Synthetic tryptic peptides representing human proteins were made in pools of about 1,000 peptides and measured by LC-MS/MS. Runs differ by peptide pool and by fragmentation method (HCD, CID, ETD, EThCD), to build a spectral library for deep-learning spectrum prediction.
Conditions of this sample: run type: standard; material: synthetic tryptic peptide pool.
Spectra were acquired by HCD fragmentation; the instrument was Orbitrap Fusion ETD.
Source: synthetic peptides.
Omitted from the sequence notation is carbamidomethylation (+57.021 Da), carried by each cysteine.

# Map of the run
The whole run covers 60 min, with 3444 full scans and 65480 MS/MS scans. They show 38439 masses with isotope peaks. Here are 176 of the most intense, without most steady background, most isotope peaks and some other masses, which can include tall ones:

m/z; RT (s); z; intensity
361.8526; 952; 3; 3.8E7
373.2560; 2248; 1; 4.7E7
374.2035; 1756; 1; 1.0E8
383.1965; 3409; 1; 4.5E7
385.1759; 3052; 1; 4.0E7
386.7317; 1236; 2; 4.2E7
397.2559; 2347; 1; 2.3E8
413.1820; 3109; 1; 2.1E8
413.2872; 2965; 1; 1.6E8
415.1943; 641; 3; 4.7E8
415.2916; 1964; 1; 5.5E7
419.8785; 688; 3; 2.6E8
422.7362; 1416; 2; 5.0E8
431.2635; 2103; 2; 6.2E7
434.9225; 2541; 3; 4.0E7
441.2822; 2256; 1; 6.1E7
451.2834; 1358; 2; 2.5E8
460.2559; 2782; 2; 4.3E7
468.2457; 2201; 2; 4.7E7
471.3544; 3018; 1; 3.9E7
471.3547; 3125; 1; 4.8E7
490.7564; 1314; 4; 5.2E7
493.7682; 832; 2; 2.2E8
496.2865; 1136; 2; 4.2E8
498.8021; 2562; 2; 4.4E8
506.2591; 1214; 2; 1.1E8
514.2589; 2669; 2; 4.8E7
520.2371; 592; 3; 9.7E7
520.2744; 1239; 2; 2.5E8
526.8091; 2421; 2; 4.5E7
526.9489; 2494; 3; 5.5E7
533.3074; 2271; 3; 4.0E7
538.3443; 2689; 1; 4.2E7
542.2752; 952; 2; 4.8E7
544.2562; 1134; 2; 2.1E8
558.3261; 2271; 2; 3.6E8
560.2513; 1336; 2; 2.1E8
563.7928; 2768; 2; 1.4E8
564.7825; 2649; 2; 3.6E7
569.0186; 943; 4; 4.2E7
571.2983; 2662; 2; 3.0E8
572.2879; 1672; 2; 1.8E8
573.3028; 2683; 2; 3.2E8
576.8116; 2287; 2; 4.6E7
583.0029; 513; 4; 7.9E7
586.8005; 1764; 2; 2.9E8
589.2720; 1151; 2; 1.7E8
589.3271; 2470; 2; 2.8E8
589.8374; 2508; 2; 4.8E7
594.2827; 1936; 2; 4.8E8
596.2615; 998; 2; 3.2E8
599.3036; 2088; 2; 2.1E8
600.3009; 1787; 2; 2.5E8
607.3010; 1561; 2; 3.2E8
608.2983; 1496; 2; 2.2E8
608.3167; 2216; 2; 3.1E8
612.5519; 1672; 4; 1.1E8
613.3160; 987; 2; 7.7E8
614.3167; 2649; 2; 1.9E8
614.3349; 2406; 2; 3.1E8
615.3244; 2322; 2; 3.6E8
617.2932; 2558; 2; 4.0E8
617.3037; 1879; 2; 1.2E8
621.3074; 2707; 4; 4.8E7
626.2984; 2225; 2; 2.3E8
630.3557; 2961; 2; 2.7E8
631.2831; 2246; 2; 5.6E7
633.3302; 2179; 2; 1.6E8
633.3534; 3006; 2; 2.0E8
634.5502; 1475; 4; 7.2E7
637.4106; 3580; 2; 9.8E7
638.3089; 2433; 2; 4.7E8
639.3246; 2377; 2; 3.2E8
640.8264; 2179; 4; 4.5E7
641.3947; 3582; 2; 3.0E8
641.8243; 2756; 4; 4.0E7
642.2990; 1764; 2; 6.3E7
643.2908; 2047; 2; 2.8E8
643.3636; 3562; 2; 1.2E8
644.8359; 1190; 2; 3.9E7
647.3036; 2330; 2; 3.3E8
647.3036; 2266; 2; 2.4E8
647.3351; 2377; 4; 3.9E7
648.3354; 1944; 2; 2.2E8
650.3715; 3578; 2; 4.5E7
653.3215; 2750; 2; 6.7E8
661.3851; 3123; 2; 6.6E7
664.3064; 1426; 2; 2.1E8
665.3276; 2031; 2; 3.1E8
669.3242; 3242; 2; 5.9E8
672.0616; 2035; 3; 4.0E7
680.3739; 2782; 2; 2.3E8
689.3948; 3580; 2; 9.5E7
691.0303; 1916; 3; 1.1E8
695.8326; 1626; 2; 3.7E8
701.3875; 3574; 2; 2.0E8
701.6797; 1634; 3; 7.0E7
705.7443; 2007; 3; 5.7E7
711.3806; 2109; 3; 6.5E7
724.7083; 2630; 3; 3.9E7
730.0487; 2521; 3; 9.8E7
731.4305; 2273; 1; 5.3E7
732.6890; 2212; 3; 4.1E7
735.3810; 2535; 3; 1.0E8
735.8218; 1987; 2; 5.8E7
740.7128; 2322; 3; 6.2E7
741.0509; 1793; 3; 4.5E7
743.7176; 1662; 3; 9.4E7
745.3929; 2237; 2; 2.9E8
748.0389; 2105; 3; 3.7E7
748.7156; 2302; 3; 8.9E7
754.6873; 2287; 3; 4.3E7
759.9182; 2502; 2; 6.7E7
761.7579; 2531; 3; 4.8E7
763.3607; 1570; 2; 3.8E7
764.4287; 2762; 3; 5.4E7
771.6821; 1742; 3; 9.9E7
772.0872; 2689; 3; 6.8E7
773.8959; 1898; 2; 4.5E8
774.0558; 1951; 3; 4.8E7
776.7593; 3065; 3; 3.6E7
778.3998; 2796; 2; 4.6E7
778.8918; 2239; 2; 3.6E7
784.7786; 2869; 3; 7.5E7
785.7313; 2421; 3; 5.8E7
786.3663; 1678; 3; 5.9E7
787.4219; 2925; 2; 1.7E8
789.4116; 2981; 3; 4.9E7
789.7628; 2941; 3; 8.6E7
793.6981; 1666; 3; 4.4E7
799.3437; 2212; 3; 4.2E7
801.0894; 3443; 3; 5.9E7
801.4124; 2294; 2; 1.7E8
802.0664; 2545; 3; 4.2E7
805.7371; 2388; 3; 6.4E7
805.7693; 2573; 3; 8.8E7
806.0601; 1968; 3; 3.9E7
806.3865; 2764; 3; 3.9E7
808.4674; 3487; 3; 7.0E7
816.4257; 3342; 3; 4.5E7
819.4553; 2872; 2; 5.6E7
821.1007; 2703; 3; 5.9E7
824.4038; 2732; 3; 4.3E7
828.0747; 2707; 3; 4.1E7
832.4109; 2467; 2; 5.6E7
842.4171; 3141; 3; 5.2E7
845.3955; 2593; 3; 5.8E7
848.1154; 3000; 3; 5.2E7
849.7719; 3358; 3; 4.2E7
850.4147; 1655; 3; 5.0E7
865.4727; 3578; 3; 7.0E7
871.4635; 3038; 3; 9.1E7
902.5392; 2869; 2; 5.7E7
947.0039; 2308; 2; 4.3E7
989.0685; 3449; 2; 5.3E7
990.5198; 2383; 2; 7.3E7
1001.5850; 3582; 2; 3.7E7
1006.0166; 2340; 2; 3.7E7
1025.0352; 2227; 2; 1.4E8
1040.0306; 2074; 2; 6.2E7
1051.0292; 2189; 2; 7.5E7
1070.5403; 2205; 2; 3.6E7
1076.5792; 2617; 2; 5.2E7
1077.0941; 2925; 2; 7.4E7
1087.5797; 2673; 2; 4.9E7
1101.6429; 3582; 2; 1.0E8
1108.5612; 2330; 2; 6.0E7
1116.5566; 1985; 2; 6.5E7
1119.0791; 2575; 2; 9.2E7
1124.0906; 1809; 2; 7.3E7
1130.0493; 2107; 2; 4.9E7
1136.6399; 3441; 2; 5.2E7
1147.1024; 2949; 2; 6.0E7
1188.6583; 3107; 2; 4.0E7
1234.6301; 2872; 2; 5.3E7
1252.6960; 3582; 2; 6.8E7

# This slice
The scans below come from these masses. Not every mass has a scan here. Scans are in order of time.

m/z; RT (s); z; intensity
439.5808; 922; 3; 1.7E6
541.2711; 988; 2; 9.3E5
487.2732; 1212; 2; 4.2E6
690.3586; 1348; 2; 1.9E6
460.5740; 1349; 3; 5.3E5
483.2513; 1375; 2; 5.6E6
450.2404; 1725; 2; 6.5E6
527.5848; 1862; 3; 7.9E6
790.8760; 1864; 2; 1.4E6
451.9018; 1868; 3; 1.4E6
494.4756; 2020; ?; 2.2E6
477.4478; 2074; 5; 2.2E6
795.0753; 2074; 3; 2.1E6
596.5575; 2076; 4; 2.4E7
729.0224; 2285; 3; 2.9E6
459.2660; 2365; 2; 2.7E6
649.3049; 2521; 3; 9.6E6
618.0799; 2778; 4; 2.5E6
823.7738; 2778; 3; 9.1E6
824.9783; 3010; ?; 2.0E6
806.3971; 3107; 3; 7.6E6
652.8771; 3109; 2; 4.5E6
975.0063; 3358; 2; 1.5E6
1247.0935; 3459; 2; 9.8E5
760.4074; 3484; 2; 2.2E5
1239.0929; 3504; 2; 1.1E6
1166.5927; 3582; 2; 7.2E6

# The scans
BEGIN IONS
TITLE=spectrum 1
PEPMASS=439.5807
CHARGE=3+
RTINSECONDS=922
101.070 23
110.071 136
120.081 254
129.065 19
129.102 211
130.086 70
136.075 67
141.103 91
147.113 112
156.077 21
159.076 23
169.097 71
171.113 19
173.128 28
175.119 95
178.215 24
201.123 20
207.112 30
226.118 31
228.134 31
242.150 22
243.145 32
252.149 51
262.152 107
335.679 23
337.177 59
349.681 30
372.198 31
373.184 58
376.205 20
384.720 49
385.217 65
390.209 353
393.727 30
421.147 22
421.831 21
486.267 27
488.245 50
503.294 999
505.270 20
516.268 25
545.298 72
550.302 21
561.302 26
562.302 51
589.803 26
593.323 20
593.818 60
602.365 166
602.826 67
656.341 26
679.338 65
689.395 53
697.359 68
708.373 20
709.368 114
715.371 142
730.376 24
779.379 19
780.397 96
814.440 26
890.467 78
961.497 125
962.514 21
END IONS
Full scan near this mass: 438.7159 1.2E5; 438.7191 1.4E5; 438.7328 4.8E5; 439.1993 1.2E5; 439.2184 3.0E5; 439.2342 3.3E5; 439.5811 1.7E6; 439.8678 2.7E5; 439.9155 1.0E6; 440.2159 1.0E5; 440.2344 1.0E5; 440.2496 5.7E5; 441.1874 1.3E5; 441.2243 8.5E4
Annotation:
y1 +R 175.119
y2 +S 262.152
y3 +Q 390.209
y4 +L 503.294
y4++ 252.149
y5 +V 602.365
y6 +S 689.395
y8 +SN 890.467
y9 +A 961.497
y10++ +K 545.298
b2 +IN 228.134
b7 715.371
b8 +V 814.440
y3-H2O 372.198
y3-NH3 373.184
y4-NH3 486.267
y4-H2O++ 243.145
y11-H2O++ 593.323
y11-NH3++ 593.818
b7-H2O 697.359
b7-NH3++ 349.681
int AS 159.076
int LQ 242.150
Q immonium 101.070
y9 isotope 962.514
Proposed sequence: INKASNSVLQSR
Match confidence: 0.99

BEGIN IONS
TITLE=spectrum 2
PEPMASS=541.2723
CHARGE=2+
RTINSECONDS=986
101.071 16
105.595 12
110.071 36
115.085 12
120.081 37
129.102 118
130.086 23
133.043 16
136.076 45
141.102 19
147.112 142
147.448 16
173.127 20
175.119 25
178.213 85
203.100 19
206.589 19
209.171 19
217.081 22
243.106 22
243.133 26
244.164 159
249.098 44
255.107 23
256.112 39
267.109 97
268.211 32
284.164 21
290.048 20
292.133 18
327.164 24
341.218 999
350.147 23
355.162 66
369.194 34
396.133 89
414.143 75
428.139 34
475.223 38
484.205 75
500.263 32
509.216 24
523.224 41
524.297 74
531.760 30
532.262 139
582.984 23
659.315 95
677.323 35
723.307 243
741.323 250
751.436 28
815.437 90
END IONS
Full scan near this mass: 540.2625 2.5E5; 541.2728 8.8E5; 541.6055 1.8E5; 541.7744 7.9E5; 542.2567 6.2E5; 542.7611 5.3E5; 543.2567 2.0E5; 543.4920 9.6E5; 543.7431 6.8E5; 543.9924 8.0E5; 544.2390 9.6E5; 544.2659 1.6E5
Annotation:
y1 +K 147.112
y2 +P 244.164
y3 +P 341.218
y7 815.437
b2 +EH 267.109
b3 +M(ox) 414.143
b6 +IVD 741.323
y1-H2O 129.102
y1-NH3 130.086
y7-CH4SO 751.436
b2-H2O 249.098
b3-CH4SO 350.147
b3-H2O 396.133
b4-H2O 509.216
b4-H2O++ 255.107
b6-CH4SO 677.323
b6-H2O 723.307
prec-H2O++ 532.262
int M(ox)IVD 475.223
H immonium 110.071
Proposed sequence: EHM(ox)IVDPPK
Match confidence: 0.99

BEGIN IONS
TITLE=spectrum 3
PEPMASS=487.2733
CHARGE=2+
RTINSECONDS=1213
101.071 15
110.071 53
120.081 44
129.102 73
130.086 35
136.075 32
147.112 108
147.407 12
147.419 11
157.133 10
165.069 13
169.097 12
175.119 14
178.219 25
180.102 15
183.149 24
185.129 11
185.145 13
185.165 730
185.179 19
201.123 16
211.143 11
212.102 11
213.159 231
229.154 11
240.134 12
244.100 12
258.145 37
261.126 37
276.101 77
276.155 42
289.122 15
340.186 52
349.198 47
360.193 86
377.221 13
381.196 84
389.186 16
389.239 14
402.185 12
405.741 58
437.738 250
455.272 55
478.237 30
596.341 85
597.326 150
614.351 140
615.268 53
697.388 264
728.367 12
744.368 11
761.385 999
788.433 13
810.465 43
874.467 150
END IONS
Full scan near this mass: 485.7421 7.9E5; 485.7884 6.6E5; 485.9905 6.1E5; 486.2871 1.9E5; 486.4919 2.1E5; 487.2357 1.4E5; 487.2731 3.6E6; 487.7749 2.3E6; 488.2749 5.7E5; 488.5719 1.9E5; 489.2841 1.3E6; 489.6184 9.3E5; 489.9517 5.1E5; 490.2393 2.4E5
Annotation:
y1 +K 147.112
y2 +E 276.155
y3 +L 389.239
y5 +QP 614.351
y6 +M(ox) 761.385
y6++ 381.196
y7 +I 874.467
y7++ 437.738
b2 +VI 213.159
b3 +M(ox) 360.193
y1-H2O 129.102
y1-NH3 130.086
y2-H2O 258.145
y5-H2O 596.341
y5-NH3 597.326
y6-CH4SO 697.388
y6-CH4SO++ 349.198
y7-CH4SO 810.465
y7-CH4SO++ 405.741
a2 185.165
prec-CH4SO++ 455.272
int PL-CO 183.149
int PL 211.143
int IM(ox) 261.126
int M(ox)Q 276.101
int PLE 340.186
int IM(ox)Q 389.186
Q immonium 101.071
Proposed sequence: VIM(ox)QPLEK
Match confidence: 0.99

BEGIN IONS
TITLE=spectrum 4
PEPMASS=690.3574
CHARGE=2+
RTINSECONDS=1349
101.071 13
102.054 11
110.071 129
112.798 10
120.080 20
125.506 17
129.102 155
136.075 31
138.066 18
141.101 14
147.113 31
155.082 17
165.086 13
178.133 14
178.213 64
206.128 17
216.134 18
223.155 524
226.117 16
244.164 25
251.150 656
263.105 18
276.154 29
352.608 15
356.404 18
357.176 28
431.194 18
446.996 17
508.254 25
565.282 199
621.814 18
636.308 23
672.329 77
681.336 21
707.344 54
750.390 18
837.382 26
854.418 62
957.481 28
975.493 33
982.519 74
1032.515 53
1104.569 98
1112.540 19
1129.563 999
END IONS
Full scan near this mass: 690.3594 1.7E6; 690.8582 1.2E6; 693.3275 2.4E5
Annotation:
y2 +KE 276.154
y6 750.390
y8 +PQ 975.493
y9 +G 1032.515
y10 +P 1129.563
y10++ 565.282
y11++ +L 621.814
b2 +HL 251.150
b9 957.481
b10 +F 1104.569
y7-NH3++ 431.194
y9-NH3++ 508.254
y10-NH3 1112.540
a2 223.155
prec-H2O++ 681.336
int PG 155.082
int PQ 226.117
int PGPQQQ 636.308
Q immonium 101.071
E immonium 102.054
H immonium 110.071
F immonium 120.080
Proposed sequence: HLPGPQQQAFKE
Match confidence: 0.99

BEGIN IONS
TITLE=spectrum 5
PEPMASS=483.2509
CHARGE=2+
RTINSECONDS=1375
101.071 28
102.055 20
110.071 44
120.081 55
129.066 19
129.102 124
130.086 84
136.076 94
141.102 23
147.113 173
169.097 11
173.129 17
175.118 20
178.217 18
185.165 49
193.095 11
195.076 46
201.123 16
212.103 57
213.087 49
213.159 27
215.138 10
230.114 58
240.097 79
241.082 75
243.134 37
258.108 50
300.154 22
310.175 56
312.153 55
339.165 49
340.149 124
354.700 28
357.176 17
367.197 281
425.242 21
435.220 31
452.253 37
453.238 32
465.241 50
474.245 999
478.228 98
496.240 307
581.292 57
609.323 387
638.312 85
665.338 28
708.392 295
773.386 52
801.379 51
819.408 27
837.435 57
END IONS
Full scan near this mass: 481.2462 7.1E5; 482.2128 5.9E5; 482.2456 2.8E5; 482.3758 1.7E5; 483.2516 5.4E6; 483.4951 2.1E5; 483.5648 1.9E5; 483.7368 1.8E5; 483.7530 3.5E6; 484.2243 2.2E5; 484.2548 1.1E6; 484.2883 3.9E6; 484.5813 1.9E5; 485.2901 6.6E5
Annotation:
y1 +K 147.113
y2 +Y 310.175
y3 +G 367.197
y4 +E 496.240
y5 +L 609.323
y6 +V 708.392
y6++ 354.700
y7 +E 837.435
b2 +QE 258.108
b3 +V 357.176
y1-H2O 129.102
y1-NH3 130.086
y4-H2O 478.228
b2-H2O 240.097
b2-NH3 241.082
b3-H2O 339.165
b3-NH3 340.149
b4-H2O 452.253
b4-NH3 453.238
b5-H2O 581.292
b6-H2O 638.312
b7-H2O 801.379
a1 101.071
a2 230.114
prec-H2O++ 474.245
int VL-CO 185.165
int VL 213.159
int LE-CO 215.138
int LE 243.134
int LEG 300.154
E immonium 102.055
Y immonium 136.076
Proposed sequence: QEVLEGYK
Match confidence: 0.99

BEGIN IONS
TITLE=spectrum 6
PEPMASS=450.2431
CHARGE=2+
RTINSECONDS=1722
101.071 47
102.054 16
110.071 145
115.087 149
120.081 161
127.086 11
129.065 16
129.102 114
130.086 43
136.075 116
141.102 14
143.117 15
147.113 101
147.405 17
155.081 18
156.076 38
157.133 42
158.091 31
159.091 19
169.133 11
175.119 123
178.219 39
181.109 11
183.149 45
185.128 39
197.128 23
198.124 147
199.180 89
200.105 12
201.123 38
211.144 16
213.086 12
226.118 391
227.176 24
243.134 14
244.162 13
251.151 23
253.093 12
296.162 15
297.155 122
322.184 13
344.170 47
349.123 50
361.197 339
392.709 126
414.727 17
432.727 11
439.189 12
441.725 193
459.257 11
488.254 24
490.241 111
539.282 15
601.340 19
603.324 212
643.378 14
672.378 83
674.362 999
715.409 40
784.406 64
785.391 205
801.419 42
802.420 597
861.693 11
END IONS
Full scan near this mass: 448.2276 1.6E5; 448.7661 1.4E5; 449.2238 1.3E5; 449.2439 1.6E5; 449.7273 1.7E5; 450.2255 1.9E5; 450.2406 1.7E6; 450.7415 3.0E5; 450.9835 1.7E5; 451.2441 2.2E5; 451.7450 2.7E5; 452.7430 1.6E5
Annotation:
y1 +R 175.119
y2 +W 361.197
y3 +E 490.241
y4 +L 603.324
y5 +A 674.362
y6 +Q 802.420
b2 +PQ 226.118
b3 +A 297.155
b5 +LE 539.282
y1-NH3 158.091
y2-NH3 344.170
y6-H2O 784.406
y6-NH3 785.391
y6-H2O++ 392.709
a2 198.124
prec-NH3++ 441.725
int AL-CO 157.133
int AL 185.128
int QA 200.105
int LE 243.134
Q immonium 101.071
E immonium 102.054
W immonium 159.091
Proposed sequence: PQALEWR
Match confidence: 0.90

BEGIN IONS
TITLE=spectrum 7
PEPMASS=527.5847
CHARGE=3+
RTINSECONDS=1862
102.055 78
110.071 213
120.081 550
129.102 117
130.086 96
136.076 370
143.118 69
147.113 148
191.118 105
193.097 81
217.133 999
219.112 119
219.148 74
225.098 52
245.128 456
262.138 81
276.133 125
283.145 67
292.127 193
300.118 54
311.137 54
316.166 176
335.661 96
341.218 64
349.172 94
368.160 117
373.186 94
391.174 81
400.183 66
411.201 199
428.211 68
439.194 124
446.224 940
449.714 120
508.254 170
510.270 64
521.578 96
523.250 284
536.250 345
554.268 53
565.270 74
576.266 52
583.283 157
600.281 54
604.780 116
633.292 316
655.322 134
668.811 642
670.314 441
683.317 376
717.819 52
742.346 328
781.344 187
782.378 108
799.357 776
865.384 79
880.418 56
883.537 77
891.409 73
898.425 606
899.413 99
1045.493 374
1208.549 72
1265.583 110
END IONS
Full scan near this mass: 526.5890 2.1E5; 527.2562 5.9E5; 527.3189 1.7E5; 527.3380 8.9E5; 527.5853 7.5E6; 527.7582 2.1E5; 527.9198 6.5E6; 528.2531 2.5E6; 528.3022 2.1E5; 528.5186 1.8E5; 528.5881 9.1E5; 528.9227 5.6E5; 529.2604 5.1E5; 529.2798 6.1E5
Annotation:
y1 +K 147.113
y2 +D 262.138
y3 +S 349.172
y4 +P 446.224
y5 +H 583.283
y6 +S 670.314
y6++ 335.661
y7 +E 799.357
y7++ 400.183
y8 +V 898.425
y8++ 449.714
y9 +F 1045.493
y9++ 523.250
y10 +Y 1208.549
y10++ 604.780
y11 +G 1265.583
y11++ 633.292
y12++ +A 668.811
y13++ +F 742.346
b2 +PF 245.128
b3 +A 316.166
b4 +G 373.186
b5 +Y 536.250
b6 +F 683.317
b13++ 717.819
y1-H2O 129.102
y1-NH3 130.086
y4-H2O 428.211
y5-H2O 565.270
y7-H2O 781.344
y7-H2O++ 391.174
y8-H2O 880.418
a2 217.133
a5 508.254
a6 655.322
prec-H2O+++ 521.578
int FA-CO 191.118
int FA 219.112
int SH 225.098
int FAG 276.133
int YF-CO 283.145
int AGY 292.127
int PSD 300.118
int YF 311.137
int GYF 368.160
int FAGY 439.194
E immonium 102.055
H immonium 110.071
F immonium 120.081
Y immonium 136.076
Proposed sequence: PFAGYFVESHPSDK
Match confidence: 0.99

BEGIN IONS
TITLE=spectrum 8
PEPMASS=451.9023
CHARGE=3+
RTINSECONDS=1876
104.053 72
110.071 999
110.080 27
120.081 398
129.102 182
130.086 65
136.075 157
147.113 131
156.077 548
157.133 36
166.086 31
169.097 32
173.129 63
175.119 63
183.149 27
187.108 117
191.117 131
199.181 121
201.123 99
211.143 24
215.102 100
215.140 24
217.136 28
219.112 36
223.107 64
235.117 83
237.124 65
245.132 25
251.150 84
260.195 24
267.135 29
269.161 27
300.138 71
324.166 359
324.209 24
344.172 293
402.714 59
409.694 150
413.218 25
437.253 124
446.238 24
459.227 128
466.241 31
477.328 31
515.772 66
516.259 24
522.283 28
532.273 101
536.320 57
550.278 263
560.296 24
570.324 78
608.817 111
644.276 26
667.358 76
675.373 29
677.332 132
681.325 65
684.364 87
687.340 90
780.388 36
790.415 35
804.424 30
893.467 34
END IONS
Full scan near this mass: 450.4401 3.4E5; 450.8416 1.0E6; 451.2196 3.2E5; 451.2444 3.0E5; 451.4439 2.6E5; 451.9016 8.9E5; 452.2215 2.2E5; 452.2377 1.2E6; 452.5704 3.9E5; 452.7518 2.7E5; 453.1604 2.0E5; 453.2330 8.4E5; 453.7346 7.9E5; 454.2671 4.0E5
Annotation:
y1 +H 156.077
y3 +PA 324.166
y4 +L 437.253
y5 +V 536.320
y6 +M 667.358
y7 +H 804.424
y7++ 402.714
y10++ +MAL 560.296
y11++ +P 608.817
b2 +HP 235.117
b5 +MAL 550.278
b6 +H 687.340
b6++ 344.172
b7++ +M 409.694
b8++ +V 459.227
b9++ +L 515.772
b5-H2O 532.273
a5 522.283
prec-NH3+++ 446.238
int PA 169.097
int LP-CO 183.149
int LP 211.143
int LH 251.150
int PMA 300.138
int PMAL 413.218
int PMALHM 681.325
M immonium 104.053
H immonium 110.071
Proposed sequence: HPMALHMVLPAH
Match confidence: 0.99

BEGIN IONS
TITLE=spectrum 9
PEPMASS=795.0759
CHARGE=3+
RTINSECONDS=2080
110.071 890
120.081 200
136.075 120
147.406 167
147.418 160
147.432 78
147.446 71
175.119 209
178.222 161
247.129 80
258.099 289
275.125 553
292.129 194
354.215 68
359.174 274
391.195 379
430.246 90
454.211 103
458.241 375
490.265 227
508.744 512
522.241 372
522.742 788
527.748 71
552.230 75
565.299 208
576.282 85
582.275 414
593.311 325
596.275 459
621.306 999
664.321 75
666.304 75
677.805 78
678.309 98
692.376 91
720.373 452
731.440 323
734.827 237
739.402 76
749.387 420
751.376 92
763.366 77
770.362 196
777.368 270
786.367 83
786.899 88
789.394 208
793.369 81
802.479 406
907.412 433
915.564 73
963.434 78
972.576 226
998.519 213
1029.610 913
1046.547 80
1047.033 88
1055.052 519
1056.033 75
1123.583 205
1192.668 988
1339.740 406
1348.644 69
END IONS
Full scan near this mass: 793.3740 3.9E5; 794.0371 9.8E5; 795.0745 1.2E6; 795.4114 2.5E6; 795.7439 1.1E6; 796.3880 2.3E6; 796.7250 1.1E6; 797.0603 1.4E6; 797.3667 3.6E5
Annotation:
y1 +R 175.119
y7 731.440
y8 +A 802.479
y9 +L 915.564
y10 +G 972.576
y11 +G 1029.610
y12 +Y 1192.668
y13 +F 1339.740
y19++ 1055.052
y20++ +H 1123.583
y20+++ 749.387
b2 +HH 275.125
b4 +NY 552.230
b6 +LQ 793.369
b7 +N 907.412
b7++ 454.211
b8++ +H 522.742
b9++ +F 596.275
b10++ +Y 677.805
b12++ +GG 734.827
a2 247.129
prec-NH3+++ 789.394
int NYL 391.195
H immonium 110.071
F immonium 120.081
Y immonium 136.075
b10++ isotope 678.309
Proposed sequence: HHNYLQNHFYGGLASSALVVR
Match confidence: 0.99

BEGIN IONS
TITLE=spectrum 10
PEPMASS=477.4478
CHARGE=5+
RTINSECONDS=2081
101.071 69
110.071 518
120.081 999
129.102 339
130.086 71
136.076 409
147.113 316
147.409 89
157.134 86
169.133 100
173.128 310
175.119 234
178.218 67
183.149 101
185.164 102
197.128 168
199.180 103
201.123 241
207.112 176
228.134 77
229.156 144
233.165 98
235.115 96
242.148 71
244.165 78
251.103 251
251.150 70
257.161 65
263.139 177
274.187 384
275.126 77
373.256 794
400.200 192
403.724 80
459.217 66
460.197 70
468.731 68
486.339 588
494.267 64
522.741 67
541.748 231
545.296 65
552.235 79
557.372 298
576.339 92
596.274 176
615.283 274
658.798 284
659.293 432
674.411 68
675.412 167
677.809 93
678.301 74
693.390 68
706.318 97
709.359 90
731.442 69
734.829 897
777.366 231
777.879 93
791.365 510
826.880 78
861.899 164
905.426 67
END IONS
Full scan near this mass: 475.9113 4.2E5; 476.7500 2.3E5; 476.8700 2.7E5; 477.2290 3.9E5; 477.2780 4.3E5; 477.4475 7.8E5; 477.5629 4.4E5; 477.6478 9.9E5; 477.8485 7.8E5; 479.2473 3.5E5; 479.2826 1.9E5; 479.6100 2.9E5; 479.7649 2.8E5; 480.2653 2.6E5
The same neutral mass as scan 9, in a different charge state and at about the same time. Recurring here: scan 9's b2, b4, b8++, b9++, b10++, b12++, y1 and y7.
Annotation:
y1 +R 175.119
y2 +V 274.187
y3 +V 373.256
y4 +L 486.339
y5 +A 557.372
y7 +SS 731.442
b2 +HH 275.126
b4 +NY 552.235
b8++ 522.741
b9++ +F 596.274
b10++ +Y 677.809
b11++ +G 706.318
b12++ +G 734.829
b13++ +L 791.365
b14++ +A 826.880
y2-NH3 257.161
b15-NH3++ 861.899
int GGL 228.134
int LQ 242.148
Q immonium 101.071
H immonium 110.071
F immonium 120.081
Y immonium 136.076
b10++ isotope 678.301
Proposed sequence: HHNYLQNHFYGGLASSALVVR
Match confidence: 0.99

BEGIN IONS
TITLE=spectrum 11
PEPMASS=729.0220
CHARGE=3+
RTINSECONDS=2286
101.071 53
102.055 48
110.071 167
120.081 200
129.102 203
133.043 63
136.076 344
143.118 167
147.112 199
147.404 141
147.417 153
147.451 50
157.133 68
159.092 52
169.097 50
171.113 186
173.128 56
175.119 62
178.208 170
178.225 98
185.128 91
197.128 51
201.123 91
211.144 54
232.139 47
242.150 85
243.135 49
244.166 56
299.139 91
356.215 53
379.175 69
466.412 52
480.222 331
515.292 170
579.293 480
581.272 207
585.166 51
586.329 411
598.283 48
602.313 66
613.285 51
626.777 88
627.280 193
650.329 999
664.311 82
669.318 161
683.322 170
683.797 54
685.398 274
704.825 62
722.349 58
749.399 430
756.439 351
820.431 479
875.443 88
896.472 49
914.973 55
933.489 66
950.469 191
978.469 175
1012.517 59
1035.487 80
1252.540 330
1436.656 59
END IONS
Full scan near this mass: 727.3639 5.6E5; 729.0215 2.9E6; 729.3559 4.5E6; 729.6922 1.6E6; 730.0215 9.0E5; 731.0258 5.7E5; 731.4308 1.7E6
Annotation:
y1 +R 175.119
y2 +G 232.139
y3 +M(ox) 379.175
y4 +T 480.222
y5 +V 579.293
y6 +A 650.329
y7 +V 749.399
y8 +A 820.431
b5 664.311
b9 978.469
b10 +G 1035.487
b12 +CG 1252.540
b12++ 626.777
b13++ +L 683.322
b14 +A 1436.656
y5-CH4SO 515.292
y6-CH4SO 586.329
y7-CH4SO 685.398
y8-CH4SO 756.439
a2 299.139
a9 950.469
int GL-CO 143.118
int LA-CO 157.133
int GL 171.113
int LS-CO 173.128
int LA 185.128
int LS 201.123
int GLA 242.150
H immonium 110.071
C(cam) immonium 133.043
Y immonium 136.076
Proposed sequence: YYSHLSGGLGCGLAVAVTM(ox)GR
Match confidence: 0.99

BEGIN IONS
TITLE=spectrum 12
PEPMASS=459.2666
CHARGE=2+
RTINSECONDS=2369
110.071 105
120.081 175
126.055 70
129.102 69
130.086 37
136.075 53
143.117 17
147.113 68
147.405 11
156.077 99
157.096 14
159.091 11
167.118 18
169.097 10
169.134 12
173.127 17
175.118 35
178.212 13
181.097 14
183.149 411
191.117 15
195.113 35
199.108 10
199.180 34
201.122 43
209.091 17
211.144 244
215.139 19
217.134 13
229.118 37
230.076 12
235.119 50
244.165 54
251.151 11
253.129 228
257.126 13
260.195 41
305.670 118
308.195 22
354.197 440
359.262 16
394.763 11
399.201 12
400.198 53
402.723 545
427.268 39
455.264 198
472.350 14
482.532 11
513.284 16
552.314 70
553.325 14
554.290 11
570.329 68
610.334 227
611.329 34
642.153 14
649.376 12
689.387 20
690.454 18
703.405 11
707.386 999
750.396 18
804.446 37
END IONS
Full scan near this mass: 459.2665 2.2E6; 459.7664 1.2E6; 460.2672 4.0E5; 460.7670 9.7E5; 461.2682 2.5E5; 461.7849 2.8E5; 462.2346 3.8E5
Annotation:
y1 +H 156.077
y2 +P 253.129
y3 +F 400.198
y4 +L 513.284
y5 +P 610.334
y5++ 305.670
y6 +P 707.386
y6++ 354.197
y7 +P 804.446
y7++ 402.723
b2 +LP 211.144
b3 +P 308.195
y2-H2O 235.119
a2 183.149
int PP-CO 167.118
int PP 195.113
int PPLF 455.264
int PPPLF 552.314
int PPPLFP 649.376
H immonium 110.071
F immonium 120.081
int PPPLF isotope 553.325
y5 isotope 611.329
Proposed sequence: LPPPLFPH
Match confidence: 0.99

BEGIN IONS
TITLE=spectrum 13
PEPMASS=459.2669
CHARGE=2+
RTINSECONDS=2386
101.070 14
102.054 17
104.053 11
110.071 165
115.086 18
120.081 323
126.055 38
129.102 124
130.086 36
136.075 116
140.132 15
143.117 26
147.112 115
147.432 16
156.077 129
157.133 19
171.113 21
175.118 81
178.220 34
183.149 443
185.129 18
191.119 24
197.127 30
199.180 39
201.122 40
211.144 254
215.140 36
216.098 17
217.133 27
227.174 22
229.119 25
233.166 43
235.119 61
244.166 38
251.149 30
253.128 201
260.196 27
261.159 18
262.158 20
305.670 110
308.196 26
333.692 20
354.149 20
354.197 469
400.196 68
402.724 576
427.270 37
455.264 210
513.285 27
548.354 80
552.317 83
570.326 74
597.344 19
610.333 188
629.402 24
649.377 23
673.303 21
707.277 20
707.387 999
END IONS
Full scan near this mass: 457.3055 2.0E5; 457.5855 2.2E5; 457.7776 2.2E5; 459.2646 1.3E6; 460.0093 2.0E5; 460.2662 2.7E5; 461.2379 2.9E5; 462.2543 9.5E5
Same precursor as scan 12 and at about the same time. Shared peaks include scan 12's y2, y3, y4, y5, y5++, y6, y6++ and y7++.
Annotation:
y1 +H 156.077
y2 +P 253.128
y3 +F 400.196
y4 +L 513.285
y5 +P 610.333
y5++ 305.670
y6 +P 707.387
y6++ 354.197
y7++ +P 402.724
b2 +LP 211.144
b3 +P 308.196
y2-H2O 235.119
a2 183.149
int LF-CO 233.166
int LF 261.159
int PPLF 455.264
int PPPLF 552.317
int PPPLFP 649.377
H immonium 110.071
F immonium 120.081
Proposed sequence: LPPPLFPH
Match confidence: 0.99

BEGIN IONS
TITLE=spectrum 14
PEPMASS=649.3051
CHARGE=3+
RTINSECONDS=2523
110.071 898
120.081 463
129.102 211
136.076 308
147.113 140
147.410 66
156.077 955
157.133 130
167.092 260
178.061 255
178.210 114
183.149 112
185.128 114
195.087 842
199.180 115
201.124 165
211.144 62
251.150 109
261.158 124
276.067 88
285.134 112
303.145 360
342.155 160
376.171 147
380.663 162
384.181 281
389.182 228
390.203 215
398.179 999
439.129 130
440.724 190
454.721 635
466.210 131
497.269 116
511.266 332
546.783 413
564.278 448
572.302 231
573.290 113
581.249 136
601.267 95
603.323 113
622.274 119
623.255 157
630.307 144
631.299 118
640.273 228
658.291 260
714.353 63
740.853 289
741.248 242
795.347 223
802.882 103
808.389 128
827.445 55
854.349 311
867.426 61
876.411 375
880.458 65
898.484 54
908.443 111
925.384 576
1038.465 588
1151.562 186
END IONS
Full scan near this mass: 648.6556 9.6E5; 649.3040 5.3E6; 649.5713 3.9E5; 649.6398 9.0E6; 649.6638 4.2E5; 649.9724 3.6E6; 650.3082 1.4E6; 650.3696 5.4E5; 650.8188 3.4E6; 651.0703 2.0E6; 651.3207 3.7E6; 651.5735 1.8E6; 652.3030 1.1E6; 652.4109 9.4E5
Annotation:
y1 +H 156.077
y2 +F 303.145
y3 +Y 466.210
y6 +LCD 854.349
y7 +A 925.384
y8 +L 1038.465
y9 +L 1151.562
y13++ 802.882
y14++ +F 876.411
b2 +GH 195.087
b3 +F 342.155
b6 +NTT 658.291
b7 +H 795.347
b7++ 398.179
b8 +L 908.443
b8++ 454.721
b9++ +L 511.266
b10++ +A 546.783
b11++ +L 603.323
b13++ +CD 740.853
y2-H2O 285.134
b6-H2O 640.273
a2 167.092
a6 630.307
int LA-CO 157.133
int LA 185.128
int HL 251.150
int CD 276.067
int CDY 439.129
H immonium 110.071
F immonium 120.081
Y immonium 136.076
Proposed sequence: GHFNTTHLLALCDYFH
Match confidence: 0.99

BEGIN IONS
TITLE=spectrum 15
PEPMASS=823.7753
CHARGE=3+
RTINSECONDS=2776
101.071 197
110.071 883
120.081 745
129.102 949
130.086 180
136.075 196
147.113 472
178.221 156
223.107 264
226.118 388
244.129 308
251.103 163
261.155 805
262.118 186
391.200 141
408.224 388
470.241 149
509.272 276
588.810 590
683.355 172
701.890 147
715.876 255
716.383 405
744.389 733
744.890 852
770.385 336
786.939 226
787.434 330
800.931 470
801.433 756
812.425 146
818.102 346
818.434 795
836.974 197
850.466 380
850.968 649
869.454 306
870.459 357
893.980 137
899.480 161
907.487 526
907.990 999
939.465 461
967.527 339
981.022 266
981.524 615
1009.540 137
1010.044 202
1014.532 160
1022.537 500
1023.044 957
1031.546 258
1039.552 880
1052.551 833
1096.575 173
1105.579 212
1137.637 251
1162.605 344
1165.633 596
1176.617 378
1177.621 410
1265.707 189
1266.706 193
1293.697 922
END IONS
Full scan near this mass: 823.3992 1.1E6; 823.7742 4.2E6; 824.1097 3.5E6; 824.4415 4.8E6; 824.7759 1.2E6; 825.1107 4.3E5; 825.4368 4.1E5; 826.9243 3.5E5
Annotation:
y1 +K 147.113
y2 +N 261.155
y3 +F 408.224
y4 +T 509.272
y6 +NF 770.385
y7 +V 869.454
y9 +GL 1039.552
y10 +H 1176.617
y10++ 588.810
y14++ 801.433
y17++ +GAG 893.980
b2 +SY 251.103
b5 +YLR 683.355
b9 939.465
b9++ 470.241
b10 +L 1052.551
b11 +L 1165.633
b12 +Q 1293.697
b13++ +H 715.876
b14++ +G 744.389
b15++ +L 800.931
b16++ +V 850.466
b17++ +N 907.487
b18++ +F 981.022
b19++ +T 1031.546
y1-H2O 129.102
y1-NH3 130.086
y2-NH3 244.129
y3-NH3 391.200
y9-NH3 1022.537
b19-NH3++ 1023.044
b20-NH3++ 1096.575
a2 223.107
a11 1137.637
a12 1265.707
prec-NH3+++ 818.102
int NF 262.118
Q immonium 101.071
H immonium 110.071
F immonium 120.081
Y immonium 136.075
b13++ isotope 716.383
b14++ isotope 744.890
prec-NH3+++ isotope 818.434
b16++ isotope 850.968
b17++ isotope 907.990
b18++ isotope 981.524
y10 isotope 1177.621
a12 isotope 1266.706
Proposed sequence: SYYLRGAGALLQHGLVNFTFNK
Match confidence: 0.99

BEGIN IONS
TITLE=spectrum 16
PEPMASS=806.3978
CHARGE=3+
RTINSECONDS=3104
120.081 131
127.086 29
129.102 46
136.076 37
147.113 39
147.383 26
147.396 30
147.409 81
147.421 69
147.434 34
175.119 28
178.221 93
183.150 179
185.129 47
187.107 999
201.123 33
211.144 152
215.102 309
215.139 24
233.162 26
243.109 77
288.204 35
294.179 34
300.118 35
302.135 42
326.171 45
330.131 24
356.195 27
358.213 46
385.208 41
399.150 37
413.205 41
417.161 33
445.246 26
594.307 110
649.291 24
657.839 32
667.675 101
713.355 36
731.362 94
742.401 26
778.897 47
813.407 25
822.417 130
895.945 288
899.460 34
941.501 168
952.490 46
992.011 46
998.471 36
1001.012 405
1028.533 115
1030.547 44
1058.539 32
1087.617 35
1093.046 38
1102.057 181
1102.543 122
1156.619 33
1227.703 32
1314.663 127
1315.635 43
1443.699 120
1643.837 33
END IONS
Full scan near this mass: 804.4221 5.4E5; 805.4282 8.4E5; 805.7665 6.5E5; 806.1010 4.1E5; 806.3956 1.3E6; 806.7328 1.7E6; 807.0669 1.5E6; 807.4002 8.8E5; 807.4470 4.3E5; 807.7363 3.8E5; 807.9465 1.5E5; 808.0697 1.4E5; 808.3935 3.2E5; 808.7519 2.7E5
Annotation:
y1 +K 147.113
y2 +F 294.179
y4 +WN 594.307
y5 +H 731.362
y7 +PL 941.501
y8 +S 1028.533
y11 +GTQ 1314.663
y11++ 657.839
y12 +E 1443.699
y13++ +L 778.897
y14 +S 1643.837
y14++ 822.417
y15++ +F 895.945
y16++ +I 952.490
y17++ +P 1001.012
y18++ +D 1058.539
y19++ +S 1102.057
b2 +DV 215.102
b3 +S 302.135
b4 +D 417.161
y1-H2O 129.102
y12-H2O++ 713.355
y14-H2O++ 813.407
y17-H2O++ 992.011
y19-H2O++ 1093.046
b4-H2O 399.150
a2 187.107
int PI-CO 183.150
int SL 201.123
int PI 211.144
int SDP 300.118
int DPI 326.171
int PIF 358.213
int SDPI 413.205
int PIFS 445.246
F immonium 120.081
y19++ isotope 1102.543
Proposed sequence: DVSDPIFSLEGTQSPLHWNFK
Match confidence: 0.99

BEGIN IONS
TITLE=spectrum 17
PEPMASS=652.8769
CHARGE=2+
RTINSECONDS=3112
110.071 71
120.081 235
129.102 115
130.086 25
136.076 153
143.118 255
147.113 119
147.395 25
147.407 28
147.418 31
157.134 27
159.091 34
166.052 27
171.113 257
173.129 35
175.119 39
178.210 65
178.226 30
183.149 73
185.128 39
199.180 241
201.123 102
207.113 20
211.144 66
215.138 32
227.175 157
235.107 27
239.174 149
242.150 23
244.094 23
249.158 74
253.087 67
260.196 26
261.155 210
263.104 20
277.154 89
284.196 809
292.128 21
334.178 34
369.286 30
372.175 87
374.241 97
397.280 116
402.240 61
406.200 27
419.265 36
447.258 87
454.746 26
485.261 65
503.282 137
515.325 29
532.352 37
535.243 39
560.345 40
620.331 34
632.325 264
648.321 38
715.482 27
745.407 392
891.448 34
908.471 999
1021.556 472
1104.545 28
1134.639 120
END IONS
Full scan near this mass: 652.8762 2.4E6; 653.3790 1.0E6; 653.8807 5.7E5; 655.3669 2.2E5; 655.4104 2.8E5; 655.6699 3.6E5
Annotation:
y1 +K 147.113
y2 +N 261.155
y3 +L 374.241
y4 +E 503.282
y5 +E 632.325
y6 +L 745.407
y7 +Y 908.471
y8 +L 1021.556
y9 +L 1134.639
b2 +GL 171.113
b3 +L 284.196
b4 +L 397.280
b5 +Y 560.345
y1-H2O 129.102
y1-NH3 130.086
y7-NH3 891.448
a2 143.118
a4 369.286
a5 532.352
int LL-CO 199.180
int LL 227.175
int LY-CO 249.158
int LY 277.154
int LEE 372.175
int YLE 406.200
int LEEL 485.261
int YLEE 535.243
Y immonium 136.076
Proposed sequence: GLLLYLEELNK
Match confidence: 0.99

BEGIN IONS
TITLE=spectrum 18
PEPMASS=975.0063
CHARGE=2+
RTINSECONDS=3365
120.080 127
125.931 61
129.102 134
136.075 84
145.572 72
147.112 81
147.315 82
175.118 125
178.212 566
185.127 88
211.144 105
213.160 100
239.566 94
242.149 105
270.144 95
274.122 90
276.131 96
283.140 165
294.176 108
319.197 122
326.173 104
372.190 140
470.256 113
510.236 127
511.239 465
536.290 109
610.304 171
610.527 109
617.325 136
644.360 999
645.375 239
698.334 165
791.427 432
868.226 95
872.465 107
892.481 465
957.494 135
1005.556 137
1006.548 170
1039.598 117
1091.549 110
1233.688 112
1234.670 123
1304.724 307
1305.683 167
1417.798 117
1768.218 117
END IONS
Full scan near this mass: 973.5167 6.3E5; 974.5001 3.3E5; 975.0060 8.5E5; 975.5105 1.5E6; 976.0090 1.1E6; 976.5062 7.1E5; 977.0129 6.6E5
Annotation:
y1 +K 147.112
y3 +TA 319.197
y6 +PLD 644.360
y7 +F 791.427
y8 +T 892.481
y9 +I 1005.556
y11 +DL 1233.688
y11++ 617.325
y12 +A 1304.724
y13 +I 1417.798
b5 372.190
b13 1305.683
y1-H2O 129.102
b4-H2O 283.140
b8-H2O 698.334
int IA 185.127
int PL 211.144
int CI 274.122
int PLD 326.173
F immonium 120.080
y9 isotope 1006.548
y11 isotope 1234.670
Proposed sequence: AGTAACIADLITFPLDTAK
Match confidence: 0.99

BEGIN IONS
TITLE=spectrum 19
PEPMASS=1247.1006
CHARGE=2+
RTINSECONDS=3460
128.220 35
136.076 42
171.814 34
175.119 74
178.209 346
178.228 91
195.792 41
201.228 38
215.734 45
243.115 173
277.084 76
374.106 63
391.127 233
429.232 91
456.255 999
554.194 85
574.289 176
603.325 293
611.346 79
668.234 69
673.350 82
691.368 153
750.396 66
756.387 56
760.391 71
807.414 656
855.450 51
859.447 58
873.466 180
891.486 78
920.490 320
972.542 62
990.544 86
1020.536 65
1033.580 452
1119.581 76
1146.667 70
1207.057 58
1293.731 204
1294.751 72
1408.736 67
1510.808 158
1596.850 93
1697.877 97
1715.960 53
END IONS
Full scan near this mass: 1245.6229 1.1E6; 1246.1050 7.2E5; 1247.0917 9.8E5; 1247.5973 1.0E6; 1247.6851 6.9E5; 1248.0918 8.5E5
Annotation:
y1 +R 175.119
y4 +PPS 456.255
y5 +F 603.325
y6 +F 750.396
y7 +G 807.414
y8 +L 920.490
y9 +L 1033.580
y10 +I 1146.667
y11 +F 1293.731
y14 +STD 1596.850
y15 +T 1697.877
b2 +M(ox)E 277.084
b3 +N 391.127
b4 +Y 554.194
b5 +N 668.234
b3-NH3 374.106
Y immonium 136.076
y11 isotope 1294.751
Proposed sequence: M(ox)ENYNQTSTDFILLGFFPPSR
Match confidence: 0.90

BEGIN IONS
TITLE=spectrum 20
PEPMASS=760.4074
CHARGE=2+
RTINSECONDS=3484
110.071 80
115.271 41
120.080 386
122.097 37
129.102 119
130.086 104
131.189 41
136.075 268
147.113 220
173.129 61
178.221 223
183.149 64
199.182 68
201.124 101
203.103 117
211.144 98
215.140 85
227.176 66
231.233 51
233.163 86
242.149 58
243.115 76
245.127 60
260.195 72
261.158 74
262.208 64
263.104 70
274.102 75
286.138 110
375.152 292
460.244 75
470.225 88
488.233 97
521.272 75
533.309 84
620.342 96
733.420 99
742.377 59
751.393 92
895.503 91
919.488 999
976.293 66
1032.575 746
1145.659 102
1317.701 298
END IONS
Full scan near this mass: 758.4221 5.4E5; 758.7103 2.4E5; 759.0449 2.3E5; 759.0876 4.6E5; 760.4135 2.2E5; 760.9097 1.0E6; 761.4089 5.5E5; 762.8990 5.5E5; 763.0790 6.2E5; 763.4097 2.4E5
Annotation:
y1 +K 147.113
y2 +L 260.195
y4 +CL 533.309
y5 +S 620.342
y6 +L 733.420
y8 +GE 919.488
y8++ 460.244
y9 +I 1032.575
y10 +I 1145.659
y12 +GD 1317.701
b2 +TT 203.103
b4 +GD 375.152
b5 +I 488.233
y1-H2O 129.102
y1-NH3 130.086
b5-H2O 470.225
prec-H2O++ 751.393
int LS-CO 173.129
int II-CO 199.182
int LS 201.124
int II 227.176
int TGD 274.102
int GDI 286.138
Proposed sequence: TTGDIIGELSCLLK
Match confidence: 0.99

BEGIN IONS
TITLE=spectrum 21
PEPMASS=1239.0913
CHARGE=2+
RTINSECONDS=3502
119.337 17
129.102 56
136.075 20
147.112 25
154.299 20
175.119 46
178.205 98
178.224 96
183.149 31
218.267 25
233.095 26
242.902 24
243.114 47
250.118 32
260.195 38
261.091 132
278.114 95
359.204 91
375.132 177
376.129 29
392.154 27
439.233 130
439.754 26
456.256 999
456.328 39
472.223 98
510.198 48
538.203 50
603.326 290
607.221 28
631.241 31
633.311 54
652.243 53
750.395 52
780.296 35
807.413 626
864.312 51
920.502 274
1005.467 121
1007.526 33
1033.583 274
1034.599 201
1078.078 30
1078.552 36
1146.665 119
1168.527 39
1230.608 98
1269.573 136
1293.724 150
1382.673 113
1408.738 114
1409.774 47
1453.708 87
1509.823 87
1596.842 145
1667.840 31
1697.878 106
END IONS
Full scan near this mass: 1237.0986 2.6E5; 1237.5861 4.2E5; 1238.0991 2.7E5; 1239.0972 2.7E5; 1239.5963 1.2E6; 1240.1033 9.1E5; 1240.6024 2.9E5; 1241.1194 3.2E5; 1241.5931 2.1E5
Against scan 19, the neutral mass is about 16.02 Da lighter. Shared peaks include that scan's y6, y7, y8, y9, y10, y11, y14 and y15.
Annotation:
y1 +R 175.119
y3 +PS 359.204
y4 +P 456.256
y5 +F 603.326
y6 +F 750.395
y7 +G 807.413
y8 +L 920.502
y9 +L 1033.583
y10 +I 1146.665
y11 +F 1293.724
y13 +TD 1509.823
y14 +S 1596.842
y15 +T 1697.878
b2 +ME 261.091
b3 +N 375.132
b4 +Y 538.203
b5 +N 652.243
b6 +Q 780.296
y4-NH3 439.233
b7-NH3 864.312
a2 233.095
a4 510.198
int NY-CO 250.118
int NY 278.114
int NYN 392.154
Y immonium 136.075
b3 isotope 376.129
y9 isotope 1034.599
Proposed sequence: MENYNQTSTDFILLGFFPPSR
Match confidence: 0.99

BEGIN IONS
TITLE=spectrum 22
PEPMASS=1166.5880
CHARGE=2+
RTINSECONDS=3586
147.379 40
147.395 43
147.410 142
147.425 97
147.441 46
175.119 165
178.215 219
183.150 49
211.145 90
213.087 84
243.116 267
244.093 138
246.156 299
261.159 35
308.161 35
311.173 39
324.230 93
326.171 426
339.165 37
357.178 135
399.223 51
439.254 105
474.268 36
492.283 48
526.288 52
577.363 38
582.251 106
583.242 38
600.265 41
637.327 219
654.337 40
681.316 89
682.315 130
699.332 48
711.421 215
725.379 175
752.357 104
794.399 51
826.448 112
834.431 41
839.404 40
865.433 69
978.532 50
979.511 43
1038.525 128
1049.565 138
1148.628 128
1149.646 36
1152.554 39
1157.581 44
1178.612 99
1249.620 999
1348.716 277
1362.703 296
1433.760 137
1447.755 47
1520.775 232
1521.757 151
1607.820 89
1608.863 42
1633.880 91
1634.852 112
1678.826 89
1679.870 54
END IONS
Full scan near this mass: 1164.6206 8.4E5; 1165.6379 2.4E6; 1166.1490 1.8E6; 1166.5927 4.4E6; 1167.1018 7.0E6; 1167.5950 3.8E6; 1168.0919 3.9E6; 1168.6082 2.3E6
Annotation:
y1 +R 175.119
y5 711.421
y6 +D 826.448
y8 +PD 1038.525
y10 +PN 1249.620
y11 +L 1362.703
y12 +A 1433.760
y13 +S 1520.775
y14 +L 1633.880
b2 +EN 244.093
b3 +I 357.178
b5 +QD 600.265
b6 +V 699.332
y17-H2O++ 979.511
b3-H2O 339.165
b5-H2O 582.251
b5-NH3 583.242
b6-H2O 681.316
b7-H2O 794.399
prec-H2O++ 1157.581
int LP-CO 183.150
int LP 211.145
int PD 213.087
int FL 261.159
y13 isotope 1521.757
Proposed sequence: ENIQDVLSALPNPDDYFLLR
Match confidence: 0.90

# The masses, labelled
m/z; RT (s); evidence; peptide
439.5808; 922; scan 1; INKASNSVLQSR
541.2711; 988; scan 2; EHM(ox)IVDPPK
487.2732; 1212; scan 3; VIM(ox)QPLEK
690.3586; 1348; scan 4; HLPGPQQQAFKE
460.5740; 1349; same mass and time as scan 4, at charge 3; HLPGPQQQAFKE
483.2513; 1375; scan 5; QEVLEGYK
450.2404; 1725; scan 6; PQALEWR
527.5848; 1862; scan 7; PFAGYFVESHPSDK
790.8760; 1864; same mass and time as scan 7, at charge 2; PFAGYFVESHPSDK
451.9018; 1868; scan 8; HPMALHMVLPAH
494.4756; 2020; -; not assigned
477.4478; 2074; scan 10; HHNYLQNHFYGGLASSALVVR
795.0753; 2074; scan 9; HHNYLQNHFYGGLASSALVVR
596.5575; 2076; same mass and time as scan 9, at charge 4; HHNYLQNHFYGGLASSALVVR
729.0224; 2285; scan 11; YYSHLSGGLGCGLAVAVTM(ox)GR
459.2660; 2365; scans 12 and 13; LPPPLFPH
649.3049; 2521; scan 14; GHFNTTHLLALCDYFH
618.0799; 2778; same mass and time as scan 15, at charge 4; SYYLRGAGALLQHGLVNFTFNK
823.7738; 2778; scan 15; SYYLRGAGALLQHGLVNFTFNK
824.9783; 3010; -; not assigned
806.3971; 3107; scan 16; DVSDPIFSLEGTQSPLHWNFK
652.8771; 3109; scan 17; GLLLYLEELNK
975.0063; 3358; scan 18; AGTAACIADLITFPLDTAK
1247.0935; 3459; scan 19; M(ox)ENYNQTSTDFILLGFFPPSR
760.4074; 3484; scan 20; TTGDIIGELSCLLK
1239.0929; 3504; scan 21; MENYNQTSTDFILLGFFPPSR
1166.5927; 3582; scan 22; ENIQDVLSALPNPDDYFLLR